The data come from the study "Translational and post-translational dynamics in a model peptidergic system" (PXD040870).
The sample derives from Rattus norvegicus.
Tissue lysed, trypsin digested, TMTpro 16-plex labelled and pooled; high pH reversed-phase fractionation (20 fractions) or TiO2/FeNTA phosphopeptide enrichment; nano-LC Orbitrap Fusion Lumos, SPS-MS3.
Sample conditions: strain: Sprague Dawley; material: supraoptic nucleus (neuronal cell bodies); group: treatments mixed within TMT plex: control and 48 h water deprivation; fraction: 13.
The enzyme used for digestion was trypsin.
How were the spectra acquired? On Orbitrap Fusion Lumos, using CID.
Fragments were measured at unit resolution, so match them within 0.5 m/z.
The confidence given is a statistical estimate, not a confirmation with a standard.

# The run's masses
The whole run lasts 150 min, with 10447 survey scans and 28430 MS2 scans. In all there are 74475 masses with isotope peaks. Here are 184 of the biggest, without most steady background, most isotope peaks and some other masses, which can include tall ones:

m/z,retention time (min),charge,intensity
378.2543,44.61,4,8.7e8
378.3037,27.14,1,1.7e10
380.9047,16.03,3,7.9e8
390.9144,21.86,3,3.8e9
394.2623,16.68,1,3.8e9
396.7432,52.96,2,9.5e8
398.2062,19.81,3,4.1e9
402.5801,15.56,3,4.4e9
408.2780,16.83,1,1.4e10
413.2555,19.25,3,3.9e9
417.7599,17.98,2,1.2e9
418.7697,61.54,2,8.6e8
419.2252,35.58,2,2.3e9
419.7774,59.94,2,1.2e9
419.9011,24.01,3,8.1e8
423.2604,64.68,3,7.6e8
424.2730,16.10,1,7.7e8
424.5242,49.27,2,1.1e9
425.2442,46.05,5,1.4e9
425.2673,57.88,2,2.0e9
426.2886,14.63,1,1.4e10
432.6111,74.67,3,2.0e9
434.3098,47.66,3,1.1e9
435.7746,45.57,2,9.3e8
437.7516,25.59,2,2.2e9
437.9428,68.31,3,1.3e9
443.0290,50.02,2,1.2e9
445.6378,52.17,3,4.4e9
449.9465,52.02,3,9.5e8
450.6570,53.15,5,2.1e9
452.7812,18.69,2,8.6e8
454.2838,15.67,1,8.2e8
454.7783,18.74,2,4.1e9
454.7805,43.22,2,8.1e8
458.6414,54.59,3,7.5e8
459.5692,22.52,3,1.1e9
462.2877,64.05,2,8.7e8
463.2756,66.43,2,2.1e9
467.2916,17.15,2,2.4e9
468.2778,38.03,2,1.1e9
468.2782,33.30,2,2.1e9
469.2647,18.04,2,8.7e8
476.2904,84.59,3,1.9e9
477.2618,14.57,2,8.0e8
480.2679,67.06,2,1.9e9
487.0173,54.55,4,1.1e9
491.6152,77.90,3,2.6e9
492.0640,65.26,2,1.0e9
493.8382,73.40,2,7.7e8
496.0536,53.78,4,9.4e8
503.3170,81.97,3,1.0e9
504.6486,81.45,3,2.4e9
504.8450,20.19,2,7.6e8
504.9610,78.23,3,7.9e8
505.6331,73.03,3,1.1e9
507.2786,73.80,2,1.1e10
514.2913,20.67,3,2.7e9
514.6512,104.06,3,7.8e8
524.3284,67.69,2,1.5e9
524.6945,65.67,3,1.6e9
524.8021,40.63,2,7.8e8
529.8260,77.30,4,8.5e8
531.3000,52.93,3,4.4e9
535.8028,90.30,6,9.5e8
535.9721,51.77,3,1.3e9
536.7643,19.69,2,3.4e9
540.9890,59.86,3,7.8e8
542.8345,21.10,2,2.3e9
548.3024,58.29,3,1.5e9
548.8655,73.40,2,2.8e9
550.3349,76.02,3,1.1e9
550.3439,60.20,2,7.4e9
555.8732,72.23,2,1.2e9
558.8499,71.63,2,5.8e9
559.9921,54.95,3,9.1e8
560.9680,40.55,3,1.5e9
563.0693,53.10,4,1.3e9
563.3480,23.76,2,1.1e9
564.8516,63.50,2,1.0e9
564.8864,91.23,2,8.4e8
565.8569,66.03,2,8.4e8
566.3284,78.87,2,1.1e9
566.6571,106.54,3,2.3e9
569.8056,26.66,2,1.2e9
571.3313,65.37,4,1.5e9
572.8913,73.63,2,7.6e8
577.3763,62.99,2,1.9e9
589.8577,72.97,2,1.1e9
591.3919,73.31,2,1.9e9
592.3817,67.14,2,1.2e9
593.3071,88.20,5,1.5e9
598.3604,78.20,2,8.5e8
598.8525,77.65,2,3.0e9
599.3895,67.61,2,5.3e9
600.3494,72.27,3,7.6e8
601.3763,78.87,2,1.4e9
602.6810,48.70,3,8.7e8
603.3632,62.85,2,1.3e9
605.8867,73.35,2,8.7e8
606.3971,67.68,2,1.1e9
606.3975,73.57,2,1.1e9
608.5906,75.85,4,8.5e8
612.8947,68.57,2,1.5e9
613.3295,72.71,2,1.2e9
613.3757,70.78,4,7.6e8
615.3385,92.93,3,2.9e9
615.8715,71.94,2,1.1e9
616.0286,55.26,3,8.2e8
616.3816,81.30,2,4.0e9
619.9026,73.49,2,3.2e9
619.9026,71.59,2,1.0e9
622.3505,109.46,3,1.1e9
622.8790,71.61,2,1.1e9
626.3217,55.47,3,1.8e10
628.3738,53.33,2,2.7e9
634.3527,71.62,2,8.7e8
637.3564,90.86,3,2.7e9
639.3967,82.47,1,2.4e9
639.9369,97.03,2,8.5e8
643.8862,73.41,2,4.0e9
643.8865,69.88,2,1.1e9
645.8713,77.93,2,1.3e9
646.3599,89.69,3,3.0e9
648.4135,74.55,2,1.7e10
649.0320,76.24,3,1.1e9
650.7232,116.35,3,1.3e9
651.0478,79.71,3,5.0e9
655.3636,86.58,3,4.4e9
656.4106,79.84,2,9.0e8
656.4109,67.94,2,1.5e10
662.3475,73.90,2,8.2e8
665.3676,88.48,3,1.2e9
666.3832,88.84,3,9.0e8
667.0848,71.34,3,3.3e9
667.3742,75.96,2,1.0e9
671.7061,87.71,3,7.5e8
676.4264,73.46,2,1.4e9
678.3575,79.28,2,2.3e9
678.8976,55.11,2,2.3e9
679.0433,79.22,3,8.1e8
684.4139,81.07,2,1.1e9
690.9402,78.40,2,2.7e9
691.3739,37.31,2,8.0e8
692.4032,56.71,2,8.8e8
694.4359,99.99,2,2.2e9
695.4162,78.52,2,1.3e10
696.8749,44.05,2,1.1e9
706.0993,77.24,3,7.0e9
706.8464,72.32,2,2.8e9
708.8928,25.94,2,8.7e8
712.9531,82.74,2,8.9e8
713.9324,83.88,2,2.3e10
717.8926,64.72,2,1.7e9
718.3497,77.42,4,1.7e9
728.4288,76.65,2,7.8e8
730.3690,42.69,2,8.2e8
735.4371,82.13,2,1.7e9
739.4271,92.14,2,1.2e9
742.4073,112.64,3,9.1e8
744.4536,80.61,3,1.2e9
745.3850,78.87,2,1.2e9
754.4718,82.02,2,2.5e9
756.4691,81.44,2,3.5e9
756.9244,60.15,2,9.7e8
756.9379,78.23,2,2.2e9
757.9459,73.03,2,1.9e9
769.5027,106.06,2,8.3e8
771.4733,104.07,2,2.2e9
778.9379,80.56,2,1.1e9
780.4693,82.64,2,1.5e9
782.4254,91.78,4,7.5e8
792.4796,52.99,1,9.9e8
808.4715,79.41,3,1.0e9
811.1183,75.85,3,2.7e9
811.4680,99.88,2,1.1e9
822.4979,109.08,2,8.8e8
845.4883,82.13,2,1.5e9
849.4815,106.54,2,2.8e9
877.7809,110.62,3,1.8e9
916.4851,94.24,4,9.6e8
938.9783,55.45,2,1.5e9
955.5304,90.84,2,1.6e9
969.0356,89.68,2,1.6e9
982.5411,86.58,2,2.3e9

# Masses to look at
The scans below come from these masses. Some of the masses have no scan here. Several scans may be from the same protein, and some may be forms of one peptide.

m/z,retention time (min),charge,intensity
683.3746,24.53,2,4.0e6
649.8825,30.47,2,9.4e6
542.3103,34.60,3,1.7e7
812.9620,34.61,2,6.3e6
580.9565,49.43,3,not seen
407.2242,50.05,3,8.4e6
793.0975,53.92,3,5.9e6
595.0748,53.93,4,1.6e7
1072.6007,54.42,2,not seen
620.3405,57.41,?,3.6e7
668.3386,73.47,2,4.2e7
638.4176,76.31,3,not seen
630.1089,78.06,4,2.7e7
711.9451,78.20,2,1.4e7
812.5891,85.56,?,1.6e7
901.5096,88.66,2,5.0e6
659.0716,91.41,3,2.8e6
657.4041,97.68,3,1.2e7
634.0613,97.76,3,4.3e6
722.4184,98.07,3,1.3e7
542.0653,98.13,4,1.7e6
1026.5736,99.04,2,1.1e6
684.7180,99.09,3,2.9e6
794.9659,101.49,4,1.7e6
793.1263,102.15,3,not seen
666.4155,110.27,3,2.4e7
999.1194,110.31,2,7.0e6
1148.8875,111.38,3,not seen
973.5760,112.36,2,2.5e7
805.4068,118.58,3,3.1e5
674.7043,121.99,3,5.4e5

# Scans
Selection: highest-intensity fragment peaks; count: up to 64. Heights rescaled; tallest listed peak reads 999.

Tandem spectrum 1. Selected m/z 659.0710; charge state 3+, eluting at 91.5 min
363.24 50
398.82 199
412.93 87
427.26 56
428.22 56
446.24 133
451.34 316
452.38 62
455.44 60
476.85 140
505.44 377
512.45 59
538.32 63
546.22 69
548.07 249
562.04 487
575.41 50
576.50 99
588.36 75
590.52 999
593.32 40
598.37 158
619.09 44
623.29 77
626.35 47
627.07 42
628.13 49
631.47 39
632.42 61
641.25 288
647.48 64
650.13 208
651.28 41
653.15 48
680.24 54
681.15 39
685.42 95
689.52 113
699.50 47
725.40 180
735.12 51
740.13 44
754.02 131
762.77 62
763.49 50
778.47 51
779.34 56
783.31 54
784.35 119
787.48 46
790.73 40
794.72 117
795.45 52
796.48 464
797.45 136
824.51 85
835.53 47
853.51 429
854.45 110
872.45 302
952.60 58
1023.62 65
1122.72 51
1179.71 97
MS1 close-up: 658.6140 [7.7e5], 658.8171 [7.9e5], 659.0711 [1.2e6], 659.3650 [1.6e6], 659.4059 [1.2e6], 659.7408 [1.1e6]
Peptide candidates:
* (tmtpro)-LHAVVQGLGPTFK(tmtpro), very high, 99%
Fragment annotation: 451.34 = y1, 598.37 = y2, 699.50 = y3, 796.48 = y4, 398.82 = y4 2+, 853.51 = y5, 427.26 = y5 2+, 1023.62 = y7, 512.45 = y7 2+, 576.50 = y8 2+, 626.35 = b3, 725.40 = b4, 363.24 = b4 2+, 824.51 = b5, 412.93 = b5 2+, 952.60 = b6, 476.85 = b6 2+, 505.44 = b7 2+, 1122.72 = b8, 562.04 = b8 2+, 1179.71 = b9, 590.52 = b9 2+, 689.52 = b11 2+, 778.47 = y4-H2O, 835.53 = y5-H2O, 754.02 = b12-H2O 2+, 452.38 = y1 iso1, 797.45 = y4 iso1, 854.45 = y5 iso1

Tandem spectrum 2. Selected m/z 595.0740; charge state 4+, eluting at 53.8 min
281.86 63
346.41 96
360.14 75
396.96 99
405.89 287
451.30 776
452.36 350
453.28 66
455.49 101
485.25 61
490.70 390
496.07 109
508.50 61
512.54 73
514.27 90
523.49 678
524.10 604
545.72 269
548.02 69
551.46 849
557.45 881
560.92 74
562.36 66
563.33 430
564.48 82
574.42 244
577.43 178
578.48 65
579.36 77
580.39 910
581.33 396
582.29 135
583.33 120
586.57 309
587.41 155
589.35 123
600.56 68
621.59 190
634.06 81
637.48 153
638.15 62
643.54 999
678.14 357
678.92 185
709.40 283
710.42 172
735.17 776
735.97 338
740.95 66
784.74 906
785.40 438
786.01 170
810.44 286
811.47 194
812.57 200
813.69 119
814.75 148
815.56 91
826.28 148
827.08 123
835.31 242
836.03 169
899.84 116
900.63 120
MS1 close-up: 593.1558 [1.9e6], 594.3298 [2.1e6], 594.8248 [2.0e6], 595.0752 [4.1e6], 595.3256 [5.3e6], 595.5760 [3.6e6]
Peptide candidates:
* (tmtpro)-HHATYVNNLNVTEEK(tmtpro), very high, 99%
Fragment annotation: 451.30 = y1, 580.39 = y2, 709.40 = y3, 810.44 = y4, 405.89 = y4 2+, 455.49 = y5 2+, 512.54 = y6 2+, 579.36 = b2, 621.59 = b8 2+, 678.14 = b9 2+, 735.17 = b10 2+, 784.74 = b11 2+, 523.49 = b11 3+, 835.31 = b12 2+, 562.36 = y2-H2O, 551.46 = a2, 899.84 = b13 2+ or y13 2+, 581.33 = y2 iso1, 710.42 = y3 iso1, 811.47 = y4 iso1

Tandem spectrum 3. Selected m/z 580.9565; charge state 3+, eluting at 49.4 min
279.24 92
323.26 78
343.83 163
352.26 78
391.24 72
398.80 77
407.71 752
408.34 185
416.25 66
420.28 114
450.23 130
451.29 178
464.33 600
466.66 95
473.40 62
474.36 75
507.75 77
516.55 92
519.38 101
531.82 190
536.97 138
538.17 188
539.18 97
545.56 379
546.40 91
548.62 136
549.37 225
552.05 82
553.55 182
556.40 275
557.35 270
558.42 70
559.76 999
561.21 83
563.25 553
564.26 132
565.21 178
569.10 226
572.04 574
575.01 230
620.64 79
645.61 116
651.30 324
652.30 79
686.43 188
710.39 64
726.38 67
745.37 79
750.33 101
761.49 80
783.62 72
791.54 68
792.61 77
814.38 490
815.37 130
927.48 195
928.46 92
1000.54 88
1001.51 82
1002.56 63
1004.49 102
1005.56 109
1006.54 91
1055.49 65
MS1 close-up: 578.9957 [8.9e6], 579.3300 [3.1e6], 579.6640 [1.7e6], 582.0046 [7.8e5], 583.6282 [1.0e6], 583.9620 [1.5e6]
Peptide candidates:
* (tmtpro)-DHEQLYIM(ox)SER, very high, 99%
Fragment annotation: 391.24 = y3, 538.17 = y4, 651.30 = y5, 1055.49 = y8, 420.28 = b1, 279.24 = b2 2+, 686.43 = b3, 343.83 = b3 2+, 545.56 = b6 2+, 519.38 = y8-H2O 2+, 536.97 = b6-H2O 2+, 710.39 = b9-H2O 2+, 407.71 = y6 2+ or b4 2+, 464.33 = y7 2+ or b5 2+, 814.38 = y6 or b4, 927.48 = y7 or b5, 575.01 = precursor-H2O 3+

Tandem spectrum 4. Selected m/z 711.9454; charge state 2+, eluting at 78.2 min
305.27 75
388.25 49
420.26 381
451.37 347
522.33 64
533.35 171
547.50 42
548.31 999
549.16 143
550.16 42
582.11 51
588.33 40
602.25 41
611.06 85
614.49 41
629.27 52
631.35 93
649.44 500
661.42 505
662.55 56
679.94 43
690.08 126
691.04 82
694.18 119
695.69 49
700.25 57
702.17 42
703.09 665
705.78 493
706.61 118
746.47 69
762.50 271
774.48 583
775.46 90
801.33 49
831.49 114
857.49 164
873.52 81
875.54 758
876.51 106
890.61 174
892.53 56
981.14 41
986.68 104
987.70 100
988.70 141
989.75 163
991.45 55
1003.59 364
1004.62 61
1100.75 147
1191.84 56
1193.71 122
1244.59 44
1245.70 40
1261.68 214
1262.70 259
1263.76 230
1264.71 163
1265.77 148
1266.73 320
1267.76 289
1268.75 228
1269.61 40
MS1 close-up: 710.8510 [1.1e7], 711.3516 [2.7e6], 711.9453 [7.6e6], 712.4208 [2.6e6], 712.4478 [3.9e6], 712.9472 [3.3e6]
Peptide candidates:
* (tmtpro)-DLQITPK(tmtpro), very high, 99%
Fragment annotation: 451.37 = y1, 548.31 = y2, 649.44 = y3, 762.50 = y4, 890.61 = y5, 1003.59 = y6, 420.26 = b1, 533.35 = b2, 661.42 = b3, 774.48 = b4, 875.54 = b5, 631.35 = y3-H2O, 873.52 = y5-NH3, 986.68 = y6-NH3, 857.49 = b5-H2O, 746.47 = a4, 703.09 = precursor-H2O 2+, 549.16 = y2 iso1, 662.55 = b3 iso1, 775.46 = b4 iso1, 876.51 = b5 iso1, 1004.62 = y6 iso1

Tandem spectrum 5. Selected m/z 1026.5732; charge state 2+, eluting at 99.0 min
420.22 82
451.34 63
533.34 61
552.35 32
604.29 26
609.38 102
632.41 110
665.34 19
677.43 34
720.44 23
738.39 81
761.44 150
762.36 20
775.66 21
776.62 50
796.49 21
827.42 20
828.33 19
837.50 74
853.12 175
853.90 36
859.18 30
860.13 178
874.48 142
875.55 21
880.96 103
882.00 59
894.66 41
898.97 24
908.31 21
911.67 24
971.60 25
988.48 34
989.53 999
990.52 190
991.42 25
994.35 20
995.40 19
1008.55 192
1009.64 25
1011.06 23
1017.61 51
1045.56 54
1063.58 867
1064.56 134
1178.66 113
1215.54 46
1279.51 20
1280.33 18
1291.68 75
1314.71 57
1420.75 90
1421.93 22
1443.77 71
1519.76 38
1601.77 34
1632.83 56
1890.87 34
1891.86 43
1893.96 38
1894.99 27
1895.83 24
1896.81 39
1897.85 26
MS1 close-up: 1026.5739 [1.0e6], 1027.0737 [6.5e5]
Peptide candidates:
* (tmtpro)-DLVELDPEVEGTK(tmtpro), very high, 99%
Fragment annotation: 451.34 = y1, 552.35 = y2, 609.38 = y3, 738.39 = y4, 837.50 = y5, 1063.58 = y7, 1178.66 = y8, 1291.68 = y9, 1420.75 = y10, 1519.76 = y11, 1632.83 = y12, 420.22 = b1, 533.34 = b2, 632.41 = b3, 761.44 = b4, 874.48 = b5, 989.53 = b6, 1215.54 = b8, 1314.71 = b9, 1443.77 = b10, 1601.77 = b12, 720.44 = y4-H2O, 1045.56 = y7-H2O, 971.60 = b6-H2O, 604.29 = a3, 1017.61 = precursor-H2O 2+, 762.36 = b4 iso1, 875.55 = b5 iso1, 990.52 = b6 iso1, 1064.56 = y7 iso1, 1421.93 = y10 iso1

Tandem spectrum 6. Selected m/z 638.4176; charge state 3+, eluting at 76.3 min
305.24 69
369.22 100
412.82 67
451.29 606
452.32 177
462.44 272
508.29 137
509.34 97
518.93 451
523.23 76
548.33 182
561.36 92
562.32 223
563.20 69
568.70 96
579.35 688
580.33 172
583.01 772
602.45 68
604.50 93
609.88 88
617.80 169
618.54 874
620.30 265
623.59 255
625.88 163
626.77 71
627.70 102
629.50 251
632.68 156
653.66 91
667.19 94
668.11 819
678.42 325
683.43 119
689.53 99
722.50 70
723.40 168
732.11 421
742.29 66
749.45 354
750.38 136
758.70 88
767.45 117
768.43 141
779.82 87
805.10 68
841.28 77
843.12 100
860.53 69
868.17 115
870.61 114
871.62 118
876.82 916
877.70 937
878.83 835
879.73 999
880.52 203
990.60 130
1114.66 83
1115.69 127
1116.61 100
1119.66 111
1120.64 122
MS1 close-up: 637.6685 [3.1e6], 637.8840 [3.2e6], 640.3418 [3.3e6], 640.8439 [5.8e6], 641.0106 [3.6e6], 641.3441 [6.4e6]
Peptide candidates:
* (tmtpro)-K(tmtpro)SVLQAVQK(tmtpro), high, 85%
* (tmtpro)-K(tmtpro)SVIQAVQK(tmtpro), very low, 10%
The I/L forms fit the peaks equally well.
Fragment annotation, taking the likeliest candidate: 451.29 = y1, 579.35 = y2, 678.42 = y3, 749.45 = y4, 877.70 = y5, 990.60 = y6, 369.22 = b1 2+, 412.82 = b2 2+, 462.44 = b3 2+, 518.93 = b4 2+, 583.01 = b5 2+, 618.54 = b6 2+, 668.11 = b7 2+, 732.11 = b8 2+, 561.36 = y2-H2O, 562.32 = y2-NH3, 860.53 = y5-NH3, 632.68 = precursor-H2O 3+, 452.32 = y1 iso1, 563.20 = y2-NH3 iso1, 580.33 = y2 iso1, 750.38 = y4 iso1

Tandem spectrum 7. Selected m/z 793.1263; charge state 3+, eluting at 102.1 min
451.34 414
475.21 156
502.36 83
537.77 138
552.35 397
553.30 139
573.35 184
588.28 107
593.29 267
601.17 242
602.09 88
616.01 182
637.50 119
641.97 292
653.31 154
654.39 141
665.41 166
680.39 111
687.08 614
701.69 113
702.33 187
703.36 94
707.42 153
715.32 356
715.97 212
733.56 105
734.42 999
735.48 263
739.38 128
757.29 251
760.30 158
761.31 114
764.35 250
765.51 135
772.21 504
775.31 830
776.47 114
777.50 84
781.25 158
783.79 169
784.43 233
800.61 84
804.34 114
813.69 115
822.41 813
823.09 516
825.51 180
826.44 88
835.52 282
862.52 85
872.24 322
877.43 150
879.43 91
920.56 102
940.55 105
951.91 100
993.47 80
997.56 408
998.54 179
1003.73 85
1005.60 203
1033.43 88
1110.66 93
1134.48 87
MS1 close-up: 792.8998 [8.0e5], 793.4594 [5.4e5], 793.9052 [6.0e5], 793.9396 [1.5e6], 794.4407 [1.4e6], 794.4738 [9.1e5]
Peptide candidates:
* (tmtpro)-ELNVTAAAAQVGLTPGEK(tmtpro), very high, 99%
Fragment annotation: 451.34 = y1, 734.42 = y4, 835.52 = y5, 1005.60 = y7, 1003.73 = b7, 573.35 = b9 2+, 687.08 = b11 2+, 715.32 = b12 2+, 772.21 = b13 2+, 822.41 = b14 2+, 637.50 = y3 or b10 2+, 735.48 = y4 iso1

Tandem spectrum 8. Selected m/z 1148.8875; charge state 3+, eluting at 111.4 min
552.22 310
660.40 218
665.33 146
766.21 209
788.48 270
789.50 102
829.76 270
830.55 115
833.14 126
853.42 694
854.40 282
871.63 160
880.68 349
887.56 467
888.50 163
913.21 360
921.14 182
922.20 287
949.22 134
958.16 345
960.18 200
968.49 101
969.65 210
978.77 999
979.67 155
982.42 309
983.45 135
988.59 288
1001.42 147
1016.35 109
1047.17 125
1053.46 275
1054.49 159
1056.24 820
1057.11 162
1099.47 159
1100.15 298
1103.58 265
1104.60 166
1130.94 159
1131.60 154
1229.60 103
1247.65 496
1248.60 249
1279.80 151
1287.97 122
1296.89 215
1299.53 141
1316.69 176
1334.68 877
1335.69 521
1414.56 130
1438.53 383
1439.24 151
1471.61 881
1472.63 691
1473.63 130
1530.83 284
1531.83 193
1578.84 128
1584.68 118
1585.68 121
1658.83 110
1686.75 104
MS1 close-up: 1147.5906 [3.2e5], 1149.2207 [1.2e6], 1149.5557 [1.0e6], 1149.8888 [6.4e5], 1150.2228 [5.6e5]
Peptide candidates:
* (tmtpro)-QQVQVTDGSSPVQTTIGDDMAESTLDFDR, very high, 99%
Fragment annotation: 552.22 = y4, 665.33 = y5, 853.42 = y7, 982.42 = y8, 1053.46 = y9, 1299.53 = y11, 1414.56 = y12, 1471.61 = y13, 1584.68 = y14, 958.16 = y17 2+, 1056.24 = y19 2+, 1099.47 = y20 2+, 1279.80 = y24 2+, 660.40 = b3, 788.48 = b4, 887.56 = b5, 988.59 = b6, 1103.58 = b7, 1247.65 = b9, 1334.68 = b10, 1530.83 = b12, 1658.83 = b13, 880.68 = b14 2+, 1016.35 = b17 2+, 1130.94 = b19 2+, 1296.89 = b22 2+, 1047.17 = y19-H2O 2+, 1316.69 = b10-H2O, 871.63 = b14-H2O 2+, 922.20 = b15-H2O 2+, 978.77 = b16-H2O 2+, 1438.53 = b25-H2O 2+, 789.50 = b4 iso1, 854.40 = y7 iso1, 888.50 = b5 iso1, 983.45 = y8 iso1, 1054.49 = y9 iso1, 1104.60 = b7 iso1, 1248.60 = b9 iso1, 1335.69 = b10 iso1, 1472.63 = y13 iso1, 1531.83 = b12 iso1, 1585.68 = y14 iso1

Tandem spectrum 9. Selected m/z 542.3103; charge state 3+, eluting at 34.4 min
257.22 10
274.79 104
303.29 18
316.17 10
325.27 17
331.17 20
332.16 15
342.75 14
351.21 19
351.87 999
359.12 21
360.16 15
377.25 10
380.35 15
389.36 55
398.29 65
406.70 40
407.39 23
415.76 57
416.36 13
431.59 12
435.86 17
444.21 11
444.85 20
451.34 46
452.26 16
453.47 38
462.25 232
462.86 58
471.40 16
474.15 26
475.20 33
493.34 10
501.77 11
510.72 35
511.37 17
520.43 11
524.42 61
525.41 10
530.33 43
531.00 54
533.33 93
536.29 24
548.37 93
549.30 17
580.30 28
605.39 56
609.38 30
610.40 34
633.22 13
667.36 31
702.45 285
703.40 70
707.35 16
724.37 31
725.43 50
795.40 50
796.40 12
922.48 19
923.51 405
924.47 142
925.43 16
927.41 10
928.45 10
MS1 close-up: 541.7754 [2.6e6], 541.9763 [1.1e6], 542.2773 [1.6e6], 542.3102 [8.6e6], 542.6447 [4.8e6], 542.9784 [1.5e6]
Peptide candidates:
* (tmtpro)-TSSSQQPGPK(tmtpro), very high, 99%
Fragment annotation: 451.34 = y1, 548.37 = y2, 274.79 = y2 2+, 605.39 = y3, 702.45 = y4, 351.87 = y4 2+, 415.76 = y5 2+, 610.40 = y9 2+, 580.30 = b3, 667.36 = b4, 795.40 = b5, 398.29 = b5 2+, 923.51 = b6, 462.25 = b6 2+, 510.72 = b7 2+, 475.20 = b2-H2O, 452.26 = y1 iso1, 549.30 = y2 iso1, 703.40 = y4 iso1, 796.40 = b5 iso1, 924.47 = b6 iso1

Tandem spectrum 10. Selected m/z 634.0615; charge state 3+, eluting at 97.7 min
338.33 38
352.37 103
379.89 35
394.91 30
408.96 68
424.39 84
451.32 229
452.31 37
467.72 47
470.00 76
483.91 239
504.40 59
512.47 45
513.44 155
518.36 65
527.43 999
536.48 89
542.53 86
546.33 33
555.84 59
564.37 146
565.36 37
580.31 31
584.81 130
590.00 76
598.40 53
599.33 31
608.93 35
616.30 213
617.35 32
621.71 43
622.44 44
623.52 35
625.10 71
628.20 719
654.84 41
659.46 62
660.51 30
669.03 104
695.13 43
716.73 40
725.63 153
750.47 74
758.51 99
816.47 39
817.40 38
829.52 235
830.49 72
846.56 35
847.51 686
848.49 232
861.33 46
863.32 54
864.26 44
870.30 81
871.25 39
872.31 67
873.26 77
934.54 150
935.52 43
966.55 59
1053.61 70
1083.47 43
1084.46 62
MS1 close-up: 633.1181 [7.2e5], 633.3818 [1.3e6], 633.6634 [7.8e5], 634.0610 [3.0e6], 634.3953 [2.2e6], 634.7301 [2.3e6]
Peptide candidates:
* (tmtpro)-IQLVAHSPWLK(tmtpro), very high, 99%
Fragment annotation: 451.32 = y1, 564.37 = y2, 750.47 = y3, 847.51 = y4, 424.39 = y4 2+, 934.54 = y5, 467.72 = y5 2+, 536.48 = y6 2+, 659.46 = b3, 758.51 = b4, 829.52 = b5, 966.55 = b6, 483.91 = b6 2+, 1053.61 = b7, 527.43 = b7 2+, 725.63 = b10 2+, 669.03 = b9 2+ or y9-H2O 2+, 628.20 = precursor-H2O 3+, 452.31 = y1 iso1, 565.36 = y2 iso1, 660.51 = b3 iso1, 848.49 = y4 iso1, 935.52 = y5 iso1

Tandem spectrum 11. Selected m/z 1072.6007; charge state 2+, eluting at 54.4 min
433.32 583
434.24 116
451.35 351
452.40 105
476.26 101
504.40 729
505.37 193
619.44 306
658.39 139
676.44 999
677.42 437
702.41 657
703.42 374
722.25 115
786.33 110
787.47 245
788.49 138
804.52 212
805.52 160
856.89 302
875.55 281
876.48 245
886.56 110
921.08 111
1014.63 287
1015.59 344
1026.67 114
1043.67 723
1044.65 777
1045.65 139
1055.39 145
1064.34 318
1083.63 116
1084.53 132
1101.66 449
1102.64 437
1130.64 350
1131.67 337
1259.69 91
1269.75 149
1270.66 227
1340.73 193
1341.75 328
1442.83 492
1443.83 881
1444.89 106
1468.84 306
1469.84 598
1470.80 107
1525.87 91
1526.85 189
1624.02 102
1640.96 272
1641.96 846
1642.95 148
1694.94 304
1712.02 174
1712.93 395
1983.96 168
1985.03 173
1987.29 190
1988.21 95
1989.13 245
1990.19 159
Peptide candidates:
* (tmtpro)-QAPTPSQSPAAQGPAK(tmtpro), very high, 99%
Fragment annotation: 451.35 = y1, 619.44 = y3, 676.44 = y4, 804.52 = y5, 875.55 = y6, 1043.67 = y8, 1130.64 = y9, 1442.83 = y12, 722.25 = y12 2+, 1640.96 = y14, 1712.02 = y15, 856.89 = y15 2+, 433.32 = b1, 702.41 = b4, 886.56 = b6, 1014.63 = b7, 1101.66 = b8, 1269.75 = b10, 1340.73 = b11, 1468.84 = b12, 1525.87 = b13, 658.39 = y4-H2O, 787.47 = y5-NH3, 1026.67 = y8-NH3, 1526.85 = y13-NH3, 1694.94 = y15-NH3, 1083.63 = b8-H2O, 1084.53 = b8-NH3, 476.26 = a2, 504.40 = b2 or y2-H2O, 434.24 = b1 iso1, 452.40 = y1 iso1, 677.42 = y4 iso1, 703.42 = b4 iso1, 788.49 = y5-NH3 iso1

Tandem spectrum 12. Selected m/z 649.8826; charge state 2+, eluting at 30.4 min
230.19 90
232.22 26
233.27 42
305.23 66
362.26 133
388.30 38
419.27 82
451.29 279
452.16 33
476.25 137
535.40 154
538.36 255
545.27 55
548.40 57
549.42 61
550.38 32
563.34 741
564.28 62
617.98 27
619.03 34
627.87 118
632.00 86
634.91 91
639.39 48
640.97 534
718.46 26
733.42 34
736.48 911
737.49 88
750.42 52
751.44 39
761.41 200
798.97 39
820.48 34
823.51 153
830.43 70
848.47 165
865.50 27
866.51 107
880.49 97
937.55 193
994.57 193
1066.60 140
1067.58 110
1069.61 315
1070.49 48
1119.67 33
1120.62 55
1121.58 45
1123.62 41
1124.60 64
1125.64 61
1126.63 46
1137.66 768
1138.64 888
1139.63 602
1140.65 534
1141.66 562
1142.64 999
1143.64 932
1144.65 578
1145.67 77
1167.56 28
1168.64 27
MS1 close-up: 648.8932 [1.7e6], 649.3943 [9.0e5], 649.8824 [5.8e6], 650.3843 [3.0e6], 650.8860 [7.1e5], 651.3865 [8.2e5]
Peptide candidates:
* (tmtpro)-GGGSPTSK(tmtpro), very high, 99%
Fragment annotation: 451.29 = y1, 538.36 = y2, 639.39 = y3, 736.48 = y4, 823.51 = y5, 880.49 = y6, 937.55 = y7, 362.26 = b1, 419.27 = b2, 476.25 = b3, 563.34 = b4, 761.41 = b6, 848.47 = b7, 718.46 = y4-H2O, 545.27 = b4-H2O, 830.43 = b7-H2O, 733.42 = a6, 820.48 = a7, 640.97 = precursor-H2O 2+, 452.16 = y1 iso1, 564.28 = b4 iso1, 737.49 = y4 iso1

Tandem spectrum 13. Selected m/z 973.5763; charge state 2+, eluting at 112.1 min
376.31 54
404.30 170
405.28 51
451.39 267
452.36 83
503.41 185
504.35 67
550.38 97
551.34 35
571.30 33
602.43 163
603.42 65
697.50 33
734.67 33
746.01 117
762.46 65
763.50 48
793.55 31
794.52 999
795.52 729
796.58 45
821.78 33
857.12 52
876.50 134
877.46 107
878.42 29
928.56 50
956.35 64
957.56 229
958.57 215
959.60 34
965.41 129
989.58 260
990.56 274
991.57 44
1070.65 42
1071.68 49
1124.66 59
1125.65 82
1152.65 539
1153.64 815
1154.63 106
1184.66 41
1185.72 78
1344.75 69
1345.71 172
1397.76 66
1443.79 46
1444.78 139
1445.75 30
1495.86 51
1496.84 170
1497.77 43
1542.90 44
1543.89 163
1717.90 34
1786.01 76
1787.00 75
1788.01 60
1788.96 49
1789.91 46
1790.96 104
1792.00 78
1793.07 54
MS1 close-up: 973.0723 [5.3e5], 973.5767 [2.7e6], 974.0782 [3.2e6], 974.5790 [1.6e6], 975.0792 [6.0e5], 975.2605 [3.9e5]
Peptide candidates:
* (tmtpro)-VVVC(cam)NLYPFVK(tmtpro), very high, 99%
Fragment annotation: 451.39 = y1, 550.38 = y2, 697.50 = y3, 794.52 = y4, 957.56 = y5, 1070.65 = y6, 1184.66 = y7, 1344.75 = y8, 1443.79 = y9, 1542.90 = y10, 404.30 = b1, 503.41 = b2, 602.43 = b3, 762.46 = b4, 876.50 = b5, 989.58 = b6, 1152.65 = b7, 1495.86 = b10, 376.31 = a1, 1124.66 = a7, 965.41 = precursor-NH3 2+, 405.28 = b1 iso1, 452.36 = y1 iso1, 504.35 = b2 iso1, 551.34 = y2 iso1, 603.42 = b3 iso1

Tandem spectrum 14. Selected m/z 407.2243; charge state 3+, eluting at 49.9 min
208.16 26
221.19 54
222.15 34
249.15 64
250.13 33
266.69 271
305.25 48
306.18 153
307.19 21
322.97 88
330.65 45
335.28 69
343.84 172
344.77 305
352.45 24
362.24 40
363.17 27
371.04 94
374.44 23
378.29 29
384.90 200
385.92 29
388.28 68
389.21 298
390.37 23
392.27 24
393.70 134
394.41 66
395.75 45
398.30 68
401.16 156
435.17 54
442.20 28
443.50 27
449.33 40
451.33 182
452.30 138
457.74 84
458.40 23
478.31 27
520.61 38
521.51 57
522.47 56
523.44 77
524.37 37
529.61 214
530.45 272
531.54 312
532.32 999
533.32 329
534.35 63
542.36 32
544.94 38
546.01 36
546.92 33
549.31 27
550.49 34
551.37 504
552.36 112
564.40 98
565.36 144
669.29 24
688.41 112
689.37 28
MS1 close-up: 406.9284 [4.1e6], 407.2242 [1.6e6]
Peptide candidates:
* (tmtpro)-FVHPEMR, very high, 99%
Fragment annotation: 306.18 = y2, 435.17 = y3, 532.32 = y4, 266.69 = y4 2+, 669.29 = y5, 384.90 = y6 2+, 551.37 = b2, 688.41 = b3, 344.77 = b3 2+, 393.70 = b4 2+, 457.74 = b5 2+, 533.32 = y4 iso1, 552.36 = b2 iso1, 689.37 = b3 iso1

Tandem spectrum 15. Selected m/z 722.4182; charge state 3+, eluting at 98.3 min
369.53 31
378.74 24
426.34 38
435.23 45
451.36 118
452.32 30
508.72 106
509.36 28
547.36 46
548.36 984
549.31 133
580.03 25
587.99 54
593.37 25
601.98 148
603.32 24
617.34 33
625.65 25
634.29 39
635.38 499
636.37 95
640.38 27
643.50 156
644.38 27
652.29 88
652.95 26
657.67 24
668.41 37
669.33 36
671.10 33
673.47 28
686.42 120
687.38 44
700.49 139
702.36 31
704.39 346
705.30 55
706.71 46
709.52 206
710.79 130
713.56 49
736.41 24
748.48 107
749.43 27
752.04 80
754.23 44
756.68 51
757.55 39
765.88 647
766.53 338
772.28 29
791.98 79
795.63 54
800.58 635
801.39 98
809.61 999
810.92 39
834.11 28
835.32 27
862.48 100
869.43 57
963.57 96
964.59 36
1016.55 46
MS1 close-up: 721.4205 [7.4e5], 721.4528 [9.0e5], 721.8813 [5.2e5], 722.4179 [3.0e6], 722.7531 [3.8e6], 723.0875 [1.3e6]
Peptide candidates:
* (tmtpro)-INHSIFWTNLSPK(tmtpro), very high, 99%
Fragment annotation: 451.36 = y1, 548.36 = y2, 635.38 = y3, 748.48 = y4, 862.48 = y5, 963.57 = y6, 869.43 = b5, 1016.55 = b6, 508.72 = b6 2+, 601.98 = b7 2+, 709.52 = b9 2+, 765.88 = b10 2+, 809.61 = b11 2+, 617.34 = y3-H2O, 643.50 = b8-H2O 2+, 700.49 = b9-H2O 2+, 800.58 = b11-H2O 2+, 652.29 = b8 2+ or b3-NH3, 452.32 = y1 iso1, 549.31 = y2 iso1, 636.37 = y3 iso1, 749.43 = y4 iso1, 964.59 = y6 iso1

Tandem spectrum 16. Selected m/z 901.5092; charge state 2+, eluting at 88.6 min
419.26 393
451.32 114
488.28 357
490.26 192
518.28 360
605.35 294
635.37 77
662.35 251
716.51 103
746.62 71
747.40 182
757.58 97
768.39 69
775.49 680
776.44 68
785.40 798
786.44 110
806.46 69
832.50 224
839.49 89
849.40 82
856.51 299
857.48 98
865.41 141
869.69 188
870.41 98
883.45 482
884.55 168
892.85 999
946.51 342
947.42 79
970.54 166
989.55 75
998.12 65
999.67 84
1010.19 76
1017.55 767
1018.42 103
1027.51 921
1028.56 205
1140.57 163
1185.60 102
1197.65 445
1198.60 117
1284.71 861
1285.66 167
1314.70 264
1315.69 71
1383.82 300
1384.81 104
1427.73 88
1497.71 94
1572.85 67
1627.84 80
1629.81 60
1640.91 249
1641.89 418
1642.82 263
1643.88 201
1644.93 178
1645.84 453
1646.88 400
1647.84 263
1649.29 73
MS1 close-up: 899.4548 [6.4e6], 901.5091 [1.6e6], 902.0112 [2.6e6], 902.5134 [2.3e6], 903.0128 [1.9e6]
Peptide candidates:
* (tmtpro)-NVSGIGNAPAELSLR, very high, 99%
Fragment annotation: 488.28 = y4, 785.40 = y7, 856.51 = y8, 970.54 = y9, 1027.51 = y10, 1140.57 = y11, 1197.65 = y12, 1284.71 = y13, 1383.82 = y14, 419.26 = b1, 518.28 = b2, 605.35 = b3, 662.35 = b4, 775.49 = b5, 832.50 = b6, 946.51 = b7, 1017.55 = b8, 1185.60 = b10, 1314.70 = b11, 1427.73 = b12, 1627.84 = b14, 768.39 = y7-NH3, 839.49 = y8-NH3, 757.58 = b5-H2O, 1497.71 = b13-NH3, 490.26 = a2, 747.40 = a5, 989.55 = a8, 892.85 = precursor-H2O 2+, 776.44 = b5 iso1, 786.44 = y7 iso1, 857.48 = y8 iso1, 947.42 = b7 iso1, 1018.42 = b8 iso1, 1028.56 = y10 iso1, 1198.60 = y12 iso1, 1285.66 = y13 iso1, 1315.69 = b11 iso1, 1384.81 = y14 iso1

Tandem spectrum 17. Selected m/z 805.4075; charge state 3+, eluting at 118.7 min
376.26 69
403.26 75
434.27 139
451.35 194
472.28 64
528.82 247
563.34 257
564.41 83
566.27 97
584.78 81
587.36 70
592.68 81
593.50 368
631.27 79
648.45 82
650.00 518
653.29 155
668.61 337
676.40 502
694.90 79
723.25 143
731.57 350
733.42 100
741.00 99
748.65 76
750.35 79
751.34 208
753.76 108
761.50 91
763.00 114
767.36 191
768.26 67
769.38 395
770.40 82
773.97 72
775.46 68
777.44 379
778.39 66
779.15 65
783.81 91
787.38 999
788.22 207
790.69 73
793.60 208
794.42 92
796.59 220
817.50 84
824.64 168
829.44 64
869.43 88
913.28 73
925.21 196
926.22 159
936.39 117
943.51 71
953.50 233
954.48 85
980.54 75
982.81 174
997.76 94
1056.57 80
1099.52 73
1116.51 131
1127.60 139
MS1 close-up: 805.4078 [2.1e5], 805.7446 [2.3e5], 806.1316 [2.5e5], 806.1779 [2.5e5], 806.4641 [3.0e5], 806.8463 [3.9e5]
Peptide candidates:
* (tmtpro)-APNLENIELYWNSYNNR, very high, 99%
Fragment annotation: 403.26 = y3, 566.27 = y4, 653.29 = y5, 767.36 = y6, 953.50 = y7, 1116.51 = y8, 793.60 = y12 2+, 376.26 = b1, 587.36 = b3, 829.44 = b5, 943.51 = b6, 1056.57 = b7, 593.50 = b8 2+, 650.00 = b9 2+, 731.57 = b10 2+, 824.64 = b11 2+, 925.21 = b13 2+, 750.35 = y6-NH3, 936.39 = y7-NH3, 1099.52 = y8-NH3, 997.76 = b14-H2O 2+, 768.26 = y6 iso1, 954.48 = y7 iso1

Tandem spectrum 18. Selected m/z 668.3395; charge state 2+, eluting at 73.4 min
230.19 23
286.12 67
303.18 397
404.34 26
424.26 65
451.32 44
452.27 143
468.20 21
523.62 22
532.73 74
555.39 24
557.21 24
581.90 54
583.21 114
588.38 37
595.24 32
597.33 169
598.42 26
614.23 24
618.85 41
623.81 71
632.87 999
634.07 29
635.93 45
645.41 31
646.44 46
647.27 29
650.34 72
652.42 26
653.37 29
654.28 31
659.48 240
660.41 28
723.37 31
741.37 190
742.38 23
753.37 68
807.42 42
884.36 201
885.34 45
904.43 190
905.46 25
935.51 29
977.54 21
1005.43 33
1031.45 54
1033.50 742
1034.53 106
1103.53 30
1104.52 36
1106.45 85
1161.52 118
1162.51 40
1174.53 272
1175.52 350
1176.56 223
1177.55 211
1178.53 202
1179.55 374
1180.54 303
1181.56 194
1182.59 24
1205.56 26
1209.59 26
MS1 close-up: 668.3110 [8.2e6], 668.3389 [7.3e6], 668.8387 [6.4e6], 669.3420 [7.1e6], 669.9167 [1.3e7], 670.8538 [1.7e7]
Peptide candidates:
* (tmtpro)-FMSAYEQR, high, 85%
Fragment annotation: 303.18 = y2, 595.24 = y4, 753.37 = y6, 884.36 = y7, 452.27 = b1, 583.21 = b2, 741.37 = b4, 904.43 = b5, 1033.50 = b6, 1161.52 = b7, 286.12 = y2-NH3, 652.42 = b3-H2O, 723.37 = b4-H2O, 424.26 = a1, 555.39 = a2, 1005.43 = a6, 659.48 = precursor-H2O 2+, 742.38 = b4 iso1, 885.34 = y7 iso1, 905.46 = b5 iso1, 1034.53 = b6 iso1, 1162.51 = b7 iso1

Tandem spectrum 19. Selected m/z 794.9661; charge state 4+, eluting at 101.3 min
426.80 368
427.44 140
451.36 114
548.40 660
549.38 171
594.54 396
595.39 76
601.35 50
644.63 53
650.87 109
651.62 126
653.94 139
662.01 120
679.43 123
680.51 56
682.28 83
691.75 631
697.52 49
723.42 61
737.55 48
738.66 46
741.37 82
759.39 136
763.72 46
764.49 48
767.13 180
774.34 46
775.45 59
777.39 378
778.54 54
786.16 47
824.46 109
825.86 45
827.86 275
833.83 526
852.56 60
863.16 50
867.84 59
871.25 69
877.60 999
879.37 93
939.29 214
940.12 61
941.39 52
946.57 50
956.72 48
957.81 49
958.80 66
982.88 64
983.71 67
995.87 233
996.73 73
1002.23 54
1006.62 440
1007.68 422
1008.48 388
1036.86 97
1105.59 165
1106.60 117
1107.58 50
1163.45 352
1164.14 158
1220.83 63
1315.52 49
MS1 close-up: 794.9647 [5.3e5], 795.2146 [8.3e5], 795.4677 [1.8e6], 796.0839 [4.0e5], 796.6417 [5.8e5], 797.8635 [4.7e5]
Peptide candidates:
* (tmtpro)-K(tmtpro)N(deam)GYDLPEK(tmtpro)LPESLMPK(tmtpro), very high, 99%
Fragment annotation: 451.36 = y1, 548.40 = y2, 679.43 = y3, 879.37 = y5, 1105.59 = y7, 939.29 = y11 2+, 995.87 = y12 2+, 1163.45 = y15 2+, 1220.83 = y16 2+, 737.55 = b1, 852.56 = b2, 426.80 = b2 2+, 594.54 = b5 2+, 650.87 = b6 2+, 653.94 = b9 3+, 1036.86 = b10 2+, 691.75 = b10 3+, 767.13 = b12 3+, 833.83 = b14 3+, 1315.52 = b15 2+, 877.60 = b15 3+, 775.45 = y4-NH3, 824.46 = a2, 549.38 = y2 iso1, 680.51 = y3 iso1, 1106.60 = y7 iso1

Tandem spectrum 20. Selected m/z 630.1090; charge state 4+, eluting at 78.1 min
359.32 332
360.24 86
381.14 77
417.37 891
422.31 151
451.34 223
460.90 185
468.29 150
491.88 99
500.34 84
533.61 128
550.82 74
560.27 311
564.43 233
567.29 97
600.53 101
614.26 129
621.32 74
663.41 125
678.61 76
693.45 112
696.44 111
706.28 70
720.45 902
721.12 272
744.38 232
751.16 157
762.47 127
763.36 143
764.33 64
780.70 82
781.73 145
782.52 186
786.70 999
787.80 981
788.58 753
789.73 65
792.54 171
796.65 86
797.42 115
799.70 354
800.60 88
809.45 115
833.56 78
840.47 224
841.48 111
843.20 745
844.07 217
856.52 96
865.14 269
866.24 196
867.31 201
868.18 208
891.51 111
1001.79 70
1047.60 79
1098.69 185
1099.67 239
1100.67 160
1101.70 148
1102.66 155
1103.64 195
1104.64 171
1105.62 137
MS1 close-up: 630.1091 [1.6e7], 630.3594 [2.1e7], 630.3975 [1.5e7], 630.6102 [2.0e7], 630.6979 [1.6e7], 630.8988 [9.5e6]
Peptide candidates:
* (tmtpro)-REQDSPPMK(tmtpro)PGVLDAIR, high, 85%
Fragment annotation: 359.32 = y3, 840.47 = y8, 751.16 = y11 2+, 799.70 = y12 2+, 843.20 = y13 2+, 833.56 = b4, 417.37 = b4 2+, 460.90 = b5 2+, 560.27 = b9 3+, 720.45 = b14 3+, 360.24 = y3 iso1, 841.48 = y8 iso1

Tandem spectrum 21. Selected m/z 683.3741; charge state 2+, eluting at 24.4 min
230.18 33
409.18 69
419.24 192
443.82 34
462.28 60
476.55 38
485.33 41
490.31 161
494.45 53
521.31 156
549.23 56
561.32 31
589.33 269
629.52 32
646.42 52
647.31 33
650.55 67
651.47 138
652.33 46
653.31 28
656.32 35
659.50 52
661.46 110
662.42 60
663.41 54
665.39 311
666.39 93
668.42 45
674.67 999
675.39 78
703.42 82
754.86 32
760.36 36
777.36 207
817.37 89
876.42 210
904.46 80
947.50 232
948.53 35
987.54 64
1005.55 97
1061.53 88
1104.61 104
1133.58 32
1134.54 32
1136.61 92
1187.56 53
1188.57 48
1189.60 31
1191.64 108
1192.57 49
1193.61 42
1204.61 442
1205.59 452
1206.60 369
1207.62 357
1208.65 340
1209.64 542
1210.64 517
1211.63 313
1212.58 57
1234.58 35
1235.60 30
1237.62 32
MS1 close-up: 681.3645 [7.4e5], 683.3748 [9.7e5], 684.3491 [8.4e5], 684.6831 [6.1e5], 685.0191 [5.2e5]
Peptide candidates:
* (tmtpro)-NAVNNSTVSR, very high, 99%
Fragment annotation: 549.23 = y5, 777.36 = y7, 876.42 = y8, 947.50 = y9, 419.24 = b1, 490.31 = b2, 589.33 = b3, 703.42 = b4, 817.37 = b5, 904.46 = b6, 1005.55 = b7, 1104.61 = b8, 1191.64 = b9, 760.36 = y7-NH3, 987.54 = b7-H2O, 561.32 = a3, 675.39 = a4, 674.67 = precursor-H2O 2+, 948.53 = y9 iso1, 1192.57 = b9 iso1

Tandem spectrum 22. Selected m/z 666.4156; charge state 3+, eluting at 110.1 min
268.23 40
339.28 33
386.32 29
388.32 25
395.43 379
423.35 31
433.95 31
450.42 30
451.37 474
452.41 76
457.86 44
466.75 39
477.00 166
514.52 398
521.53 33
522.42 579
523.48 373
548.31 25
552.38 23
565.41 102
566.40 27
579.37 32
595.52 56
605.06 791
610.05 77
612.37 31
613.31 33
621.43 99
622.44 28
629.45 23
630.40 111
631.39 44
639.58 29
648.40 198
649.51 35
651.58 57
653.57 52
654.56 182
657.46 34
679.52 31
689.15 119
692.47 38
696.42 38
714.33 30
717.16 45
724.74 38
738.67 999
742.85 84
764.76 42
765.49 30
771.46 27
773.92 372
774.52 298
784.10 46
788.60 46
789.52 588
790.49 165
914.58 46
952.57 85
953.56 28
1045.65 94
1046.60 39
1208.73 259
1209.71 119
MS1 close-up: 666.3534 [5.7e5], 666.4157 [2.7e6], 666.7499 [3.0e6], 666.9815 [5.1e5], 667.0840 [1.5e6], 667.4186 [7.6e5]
Peptide candidates:
* (tmtpro)-LLVSAGSLYPAVAK(tmtpro), very high, 99%
Fragment annotation: 451.37 = y1, 522.42 = y2, 621.43 = y3, 692.47 = y4, 789.52 = y5, 395.43 = y5 2+, 952.57 = y6, 477.00 = y6 2+, 630.40 = b3, 788.60 = b5, 466.75 = b7 2+, 1045.65 = b8, 1208.73 = b9, 605.06 = b9 2+, 653.57 = b10 2+, 689.15 = b11 2+, 738.67 = b12 2+, 773.92 = b13 2+, 914.58 = b7-H2O, 514.52 = b8-H2O 2+, 452.41 = y1 iso1, 622.44 = y3 iso1, 631.39 = b3 iso1, 953.56 = y6 iso1, 1046.60 = b8 iso1

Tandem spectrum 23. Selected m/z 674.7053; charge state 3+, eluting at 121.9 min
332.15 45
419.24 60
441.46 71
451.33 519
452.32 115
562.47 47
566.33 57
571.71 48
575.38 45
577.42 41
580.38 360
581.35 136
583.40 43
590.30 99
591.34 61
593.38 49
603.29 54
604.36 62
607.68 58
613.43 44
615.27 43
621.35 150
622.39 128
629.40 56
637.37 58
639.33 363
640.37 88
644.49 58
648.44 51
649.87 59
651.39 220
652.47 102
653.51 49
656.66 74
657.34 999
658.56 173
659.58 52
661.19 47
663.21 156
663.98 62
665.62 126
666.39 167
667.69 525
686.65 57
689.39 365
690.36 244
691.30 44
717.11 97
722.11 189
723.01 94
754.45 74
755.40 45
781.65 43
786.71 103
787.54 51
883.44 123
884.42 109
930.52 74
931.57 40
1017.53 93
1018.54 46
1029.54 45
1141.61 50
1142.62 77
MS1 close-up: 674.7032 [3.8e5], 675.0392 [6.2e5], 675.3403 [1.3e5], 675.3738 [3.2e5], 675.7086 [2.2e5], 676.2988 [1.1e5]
Peptide candidates:
* ALFEEVPELLTEAEK(tmtpro), very high, 99%
Fragment annotation: 451.33 = y1, 580.38 = y2, 651.39 = y3, 667.69 = y9 2+, 717.11 = y10 2+, 781.65 = y11 2+, 332.15 = b3, 590.30 = b5, 689.39 = b6, 1141.61 = b10, 722.11 = b13 2+, 786.71 = b14 2+, 452.32 = y1 iso1, 581.35 = y2 iso1, 652.47 = y3 iso1

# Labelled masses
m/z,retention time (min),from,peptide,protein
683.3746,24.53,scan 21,(tmtpro)-NAVNNSTVSR,Plxna4
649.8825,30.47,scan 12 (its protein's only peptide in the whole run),(tmtpro)-GGGSPTSK(tmtpro),Brsk1 (rests on one peptide)
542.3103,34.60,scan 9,(tmtpro)-TSSSQQPGPK(tmtpro),Pclo
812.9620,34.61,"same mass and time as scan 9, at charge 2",(tmtpro)-TSSSQQPGPK(tmtpro),Pclo
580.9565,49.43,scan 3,(tmtpro)-DHEQLYIM(ox)SER,Plxna4
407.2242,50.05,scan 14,(tmtpro)-FVHPEMR,Dock3
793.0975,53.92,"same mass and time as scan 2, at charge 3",(tmtpro)-HHATYVNNLNVTEEK(tmtpro),Sod2
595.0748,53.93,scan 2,(tmtpro)-HHATYVNNLNVTEEK(tmtpro),Sod2
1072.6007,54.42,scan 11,(tmtpro)-QAPTPSQSPAAQGPAK(tmtpro),Pclo
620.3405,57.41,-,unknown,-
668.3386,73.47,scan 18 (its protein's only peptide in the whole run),(tmtpro)-FMSAYEQR,Sf3a2 (rests on one peptide)
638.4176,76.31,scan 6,(tmtpro)-K(tmtpro)SVLQAVQK(tmtpro),Rtn1 (or a close relative)
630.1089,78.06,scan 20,(tmtpro)-REQDSPPMK(tmtpro)PGVLDAIR,Rtn1
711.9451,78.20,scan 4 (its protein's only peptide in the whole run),(tmtpro)-DLQITPK(tmtpro),Dstyk (rests on one peptide)
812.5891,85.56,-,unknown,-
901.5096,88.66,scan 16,(tmtpro)-NVSGIGNAPAELSLR,Gprin3
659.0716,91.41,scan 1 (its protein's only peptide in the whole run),(tmtpro)-LHAVVQGLGPTFK(tmtpro),Bbs1 (rests on one peptide)
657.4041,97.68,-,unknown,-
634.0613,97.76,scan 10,(tmtpro)-IQLVAHSPWLK(tmtpro),C4
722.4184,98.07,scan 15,(tmtpro)-INHSIFWTNLSPK(tmtpro),Sod2
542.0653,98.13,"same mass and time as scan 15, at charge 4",(tmtpro)-INHSIFWTNLSPK(tmtpro),Sod2
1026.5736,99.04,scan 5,(tmtpro)-DLVELDPEVEGTK(tmtpro),Golph3l
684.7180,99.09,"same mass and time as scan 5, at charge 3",(tmtpro)-DLVELDPEVEGTK(tmtpro),Golph3l
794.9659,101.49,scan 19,(tmtpro)-K(tmtpro)N(deam)GYDLPEK(tmtpro)LPESLMPK(tmtpro),Reps1
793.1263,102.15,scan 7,(tmtpro)-ELNVTAAAAQVGLTPGEK(tmtpro),Gprin3
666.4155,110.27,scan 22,(tmtpro)-LLVSAGSLYPAVAK(tmtpro),C4
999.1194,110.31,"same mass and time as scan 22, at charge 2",(tmtpro)-LLVSAGSLYPAVAK(tmtpro),C4
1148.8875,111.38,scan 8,(tmtpro)-QQVQVTDGSSPVQTTIGDDMAESTLDFDR,Pclo
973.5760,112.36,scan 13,(tmtpro)-VVVC(cam)NLYPFVK(tmtpro),Atic
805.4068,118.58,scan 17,(tmtpro)-APNLENIELYWNSYNNR,Ndrg2
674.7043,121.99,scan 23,ALFEEVPELLTEAEK(tmtpro),Atic

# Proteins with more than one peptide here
- Scans 2 and 15: 2 peptides of Superoxide dismutase [Mn], mitochondrial (Sod2, P07895). These scans cover residues 54-68 and 96-108 of its 222 residues.
- Scans 3 and 21: 2 peptides of Plexin-A4 (Plxna4, D3ZES7). These scans cover residues 489-499 and 1605-1614 of its 1893 residues.
- Scans 6 and 20: 2 peptides of Reticulon-1 (Rtn1, Q64548). These scans cover residues 481-497 and 643-651 of its 777 residues. 1 of the peptides could also come from a close relative.
- Scans 7 and 16: 2 peptides of GPRIN family member 3 (Gprin3, A0ABK0LZG4). These scans cover residues 91-105 and 682-699 of its 812 residues.
- Scans 8, 9 and 11: 3 peptides of Protein piccolo (Pclo, Q9JKS6). These scans cover residues 319-328, 917-932 and 2019-2047 of its 5085 residues.
- Scans 10 and 22: 2 peptides of Complement C4 (C4, P08649). These scans cover residues 106-116 and 443-456 of its 1737 residues.
- Scans 13 and 23: 2 peptides of Bifunctional purine biosynthesis protein ATIC (Atic, O35567). These scans cover residues 98-108 and 510-524 of its 592 residues.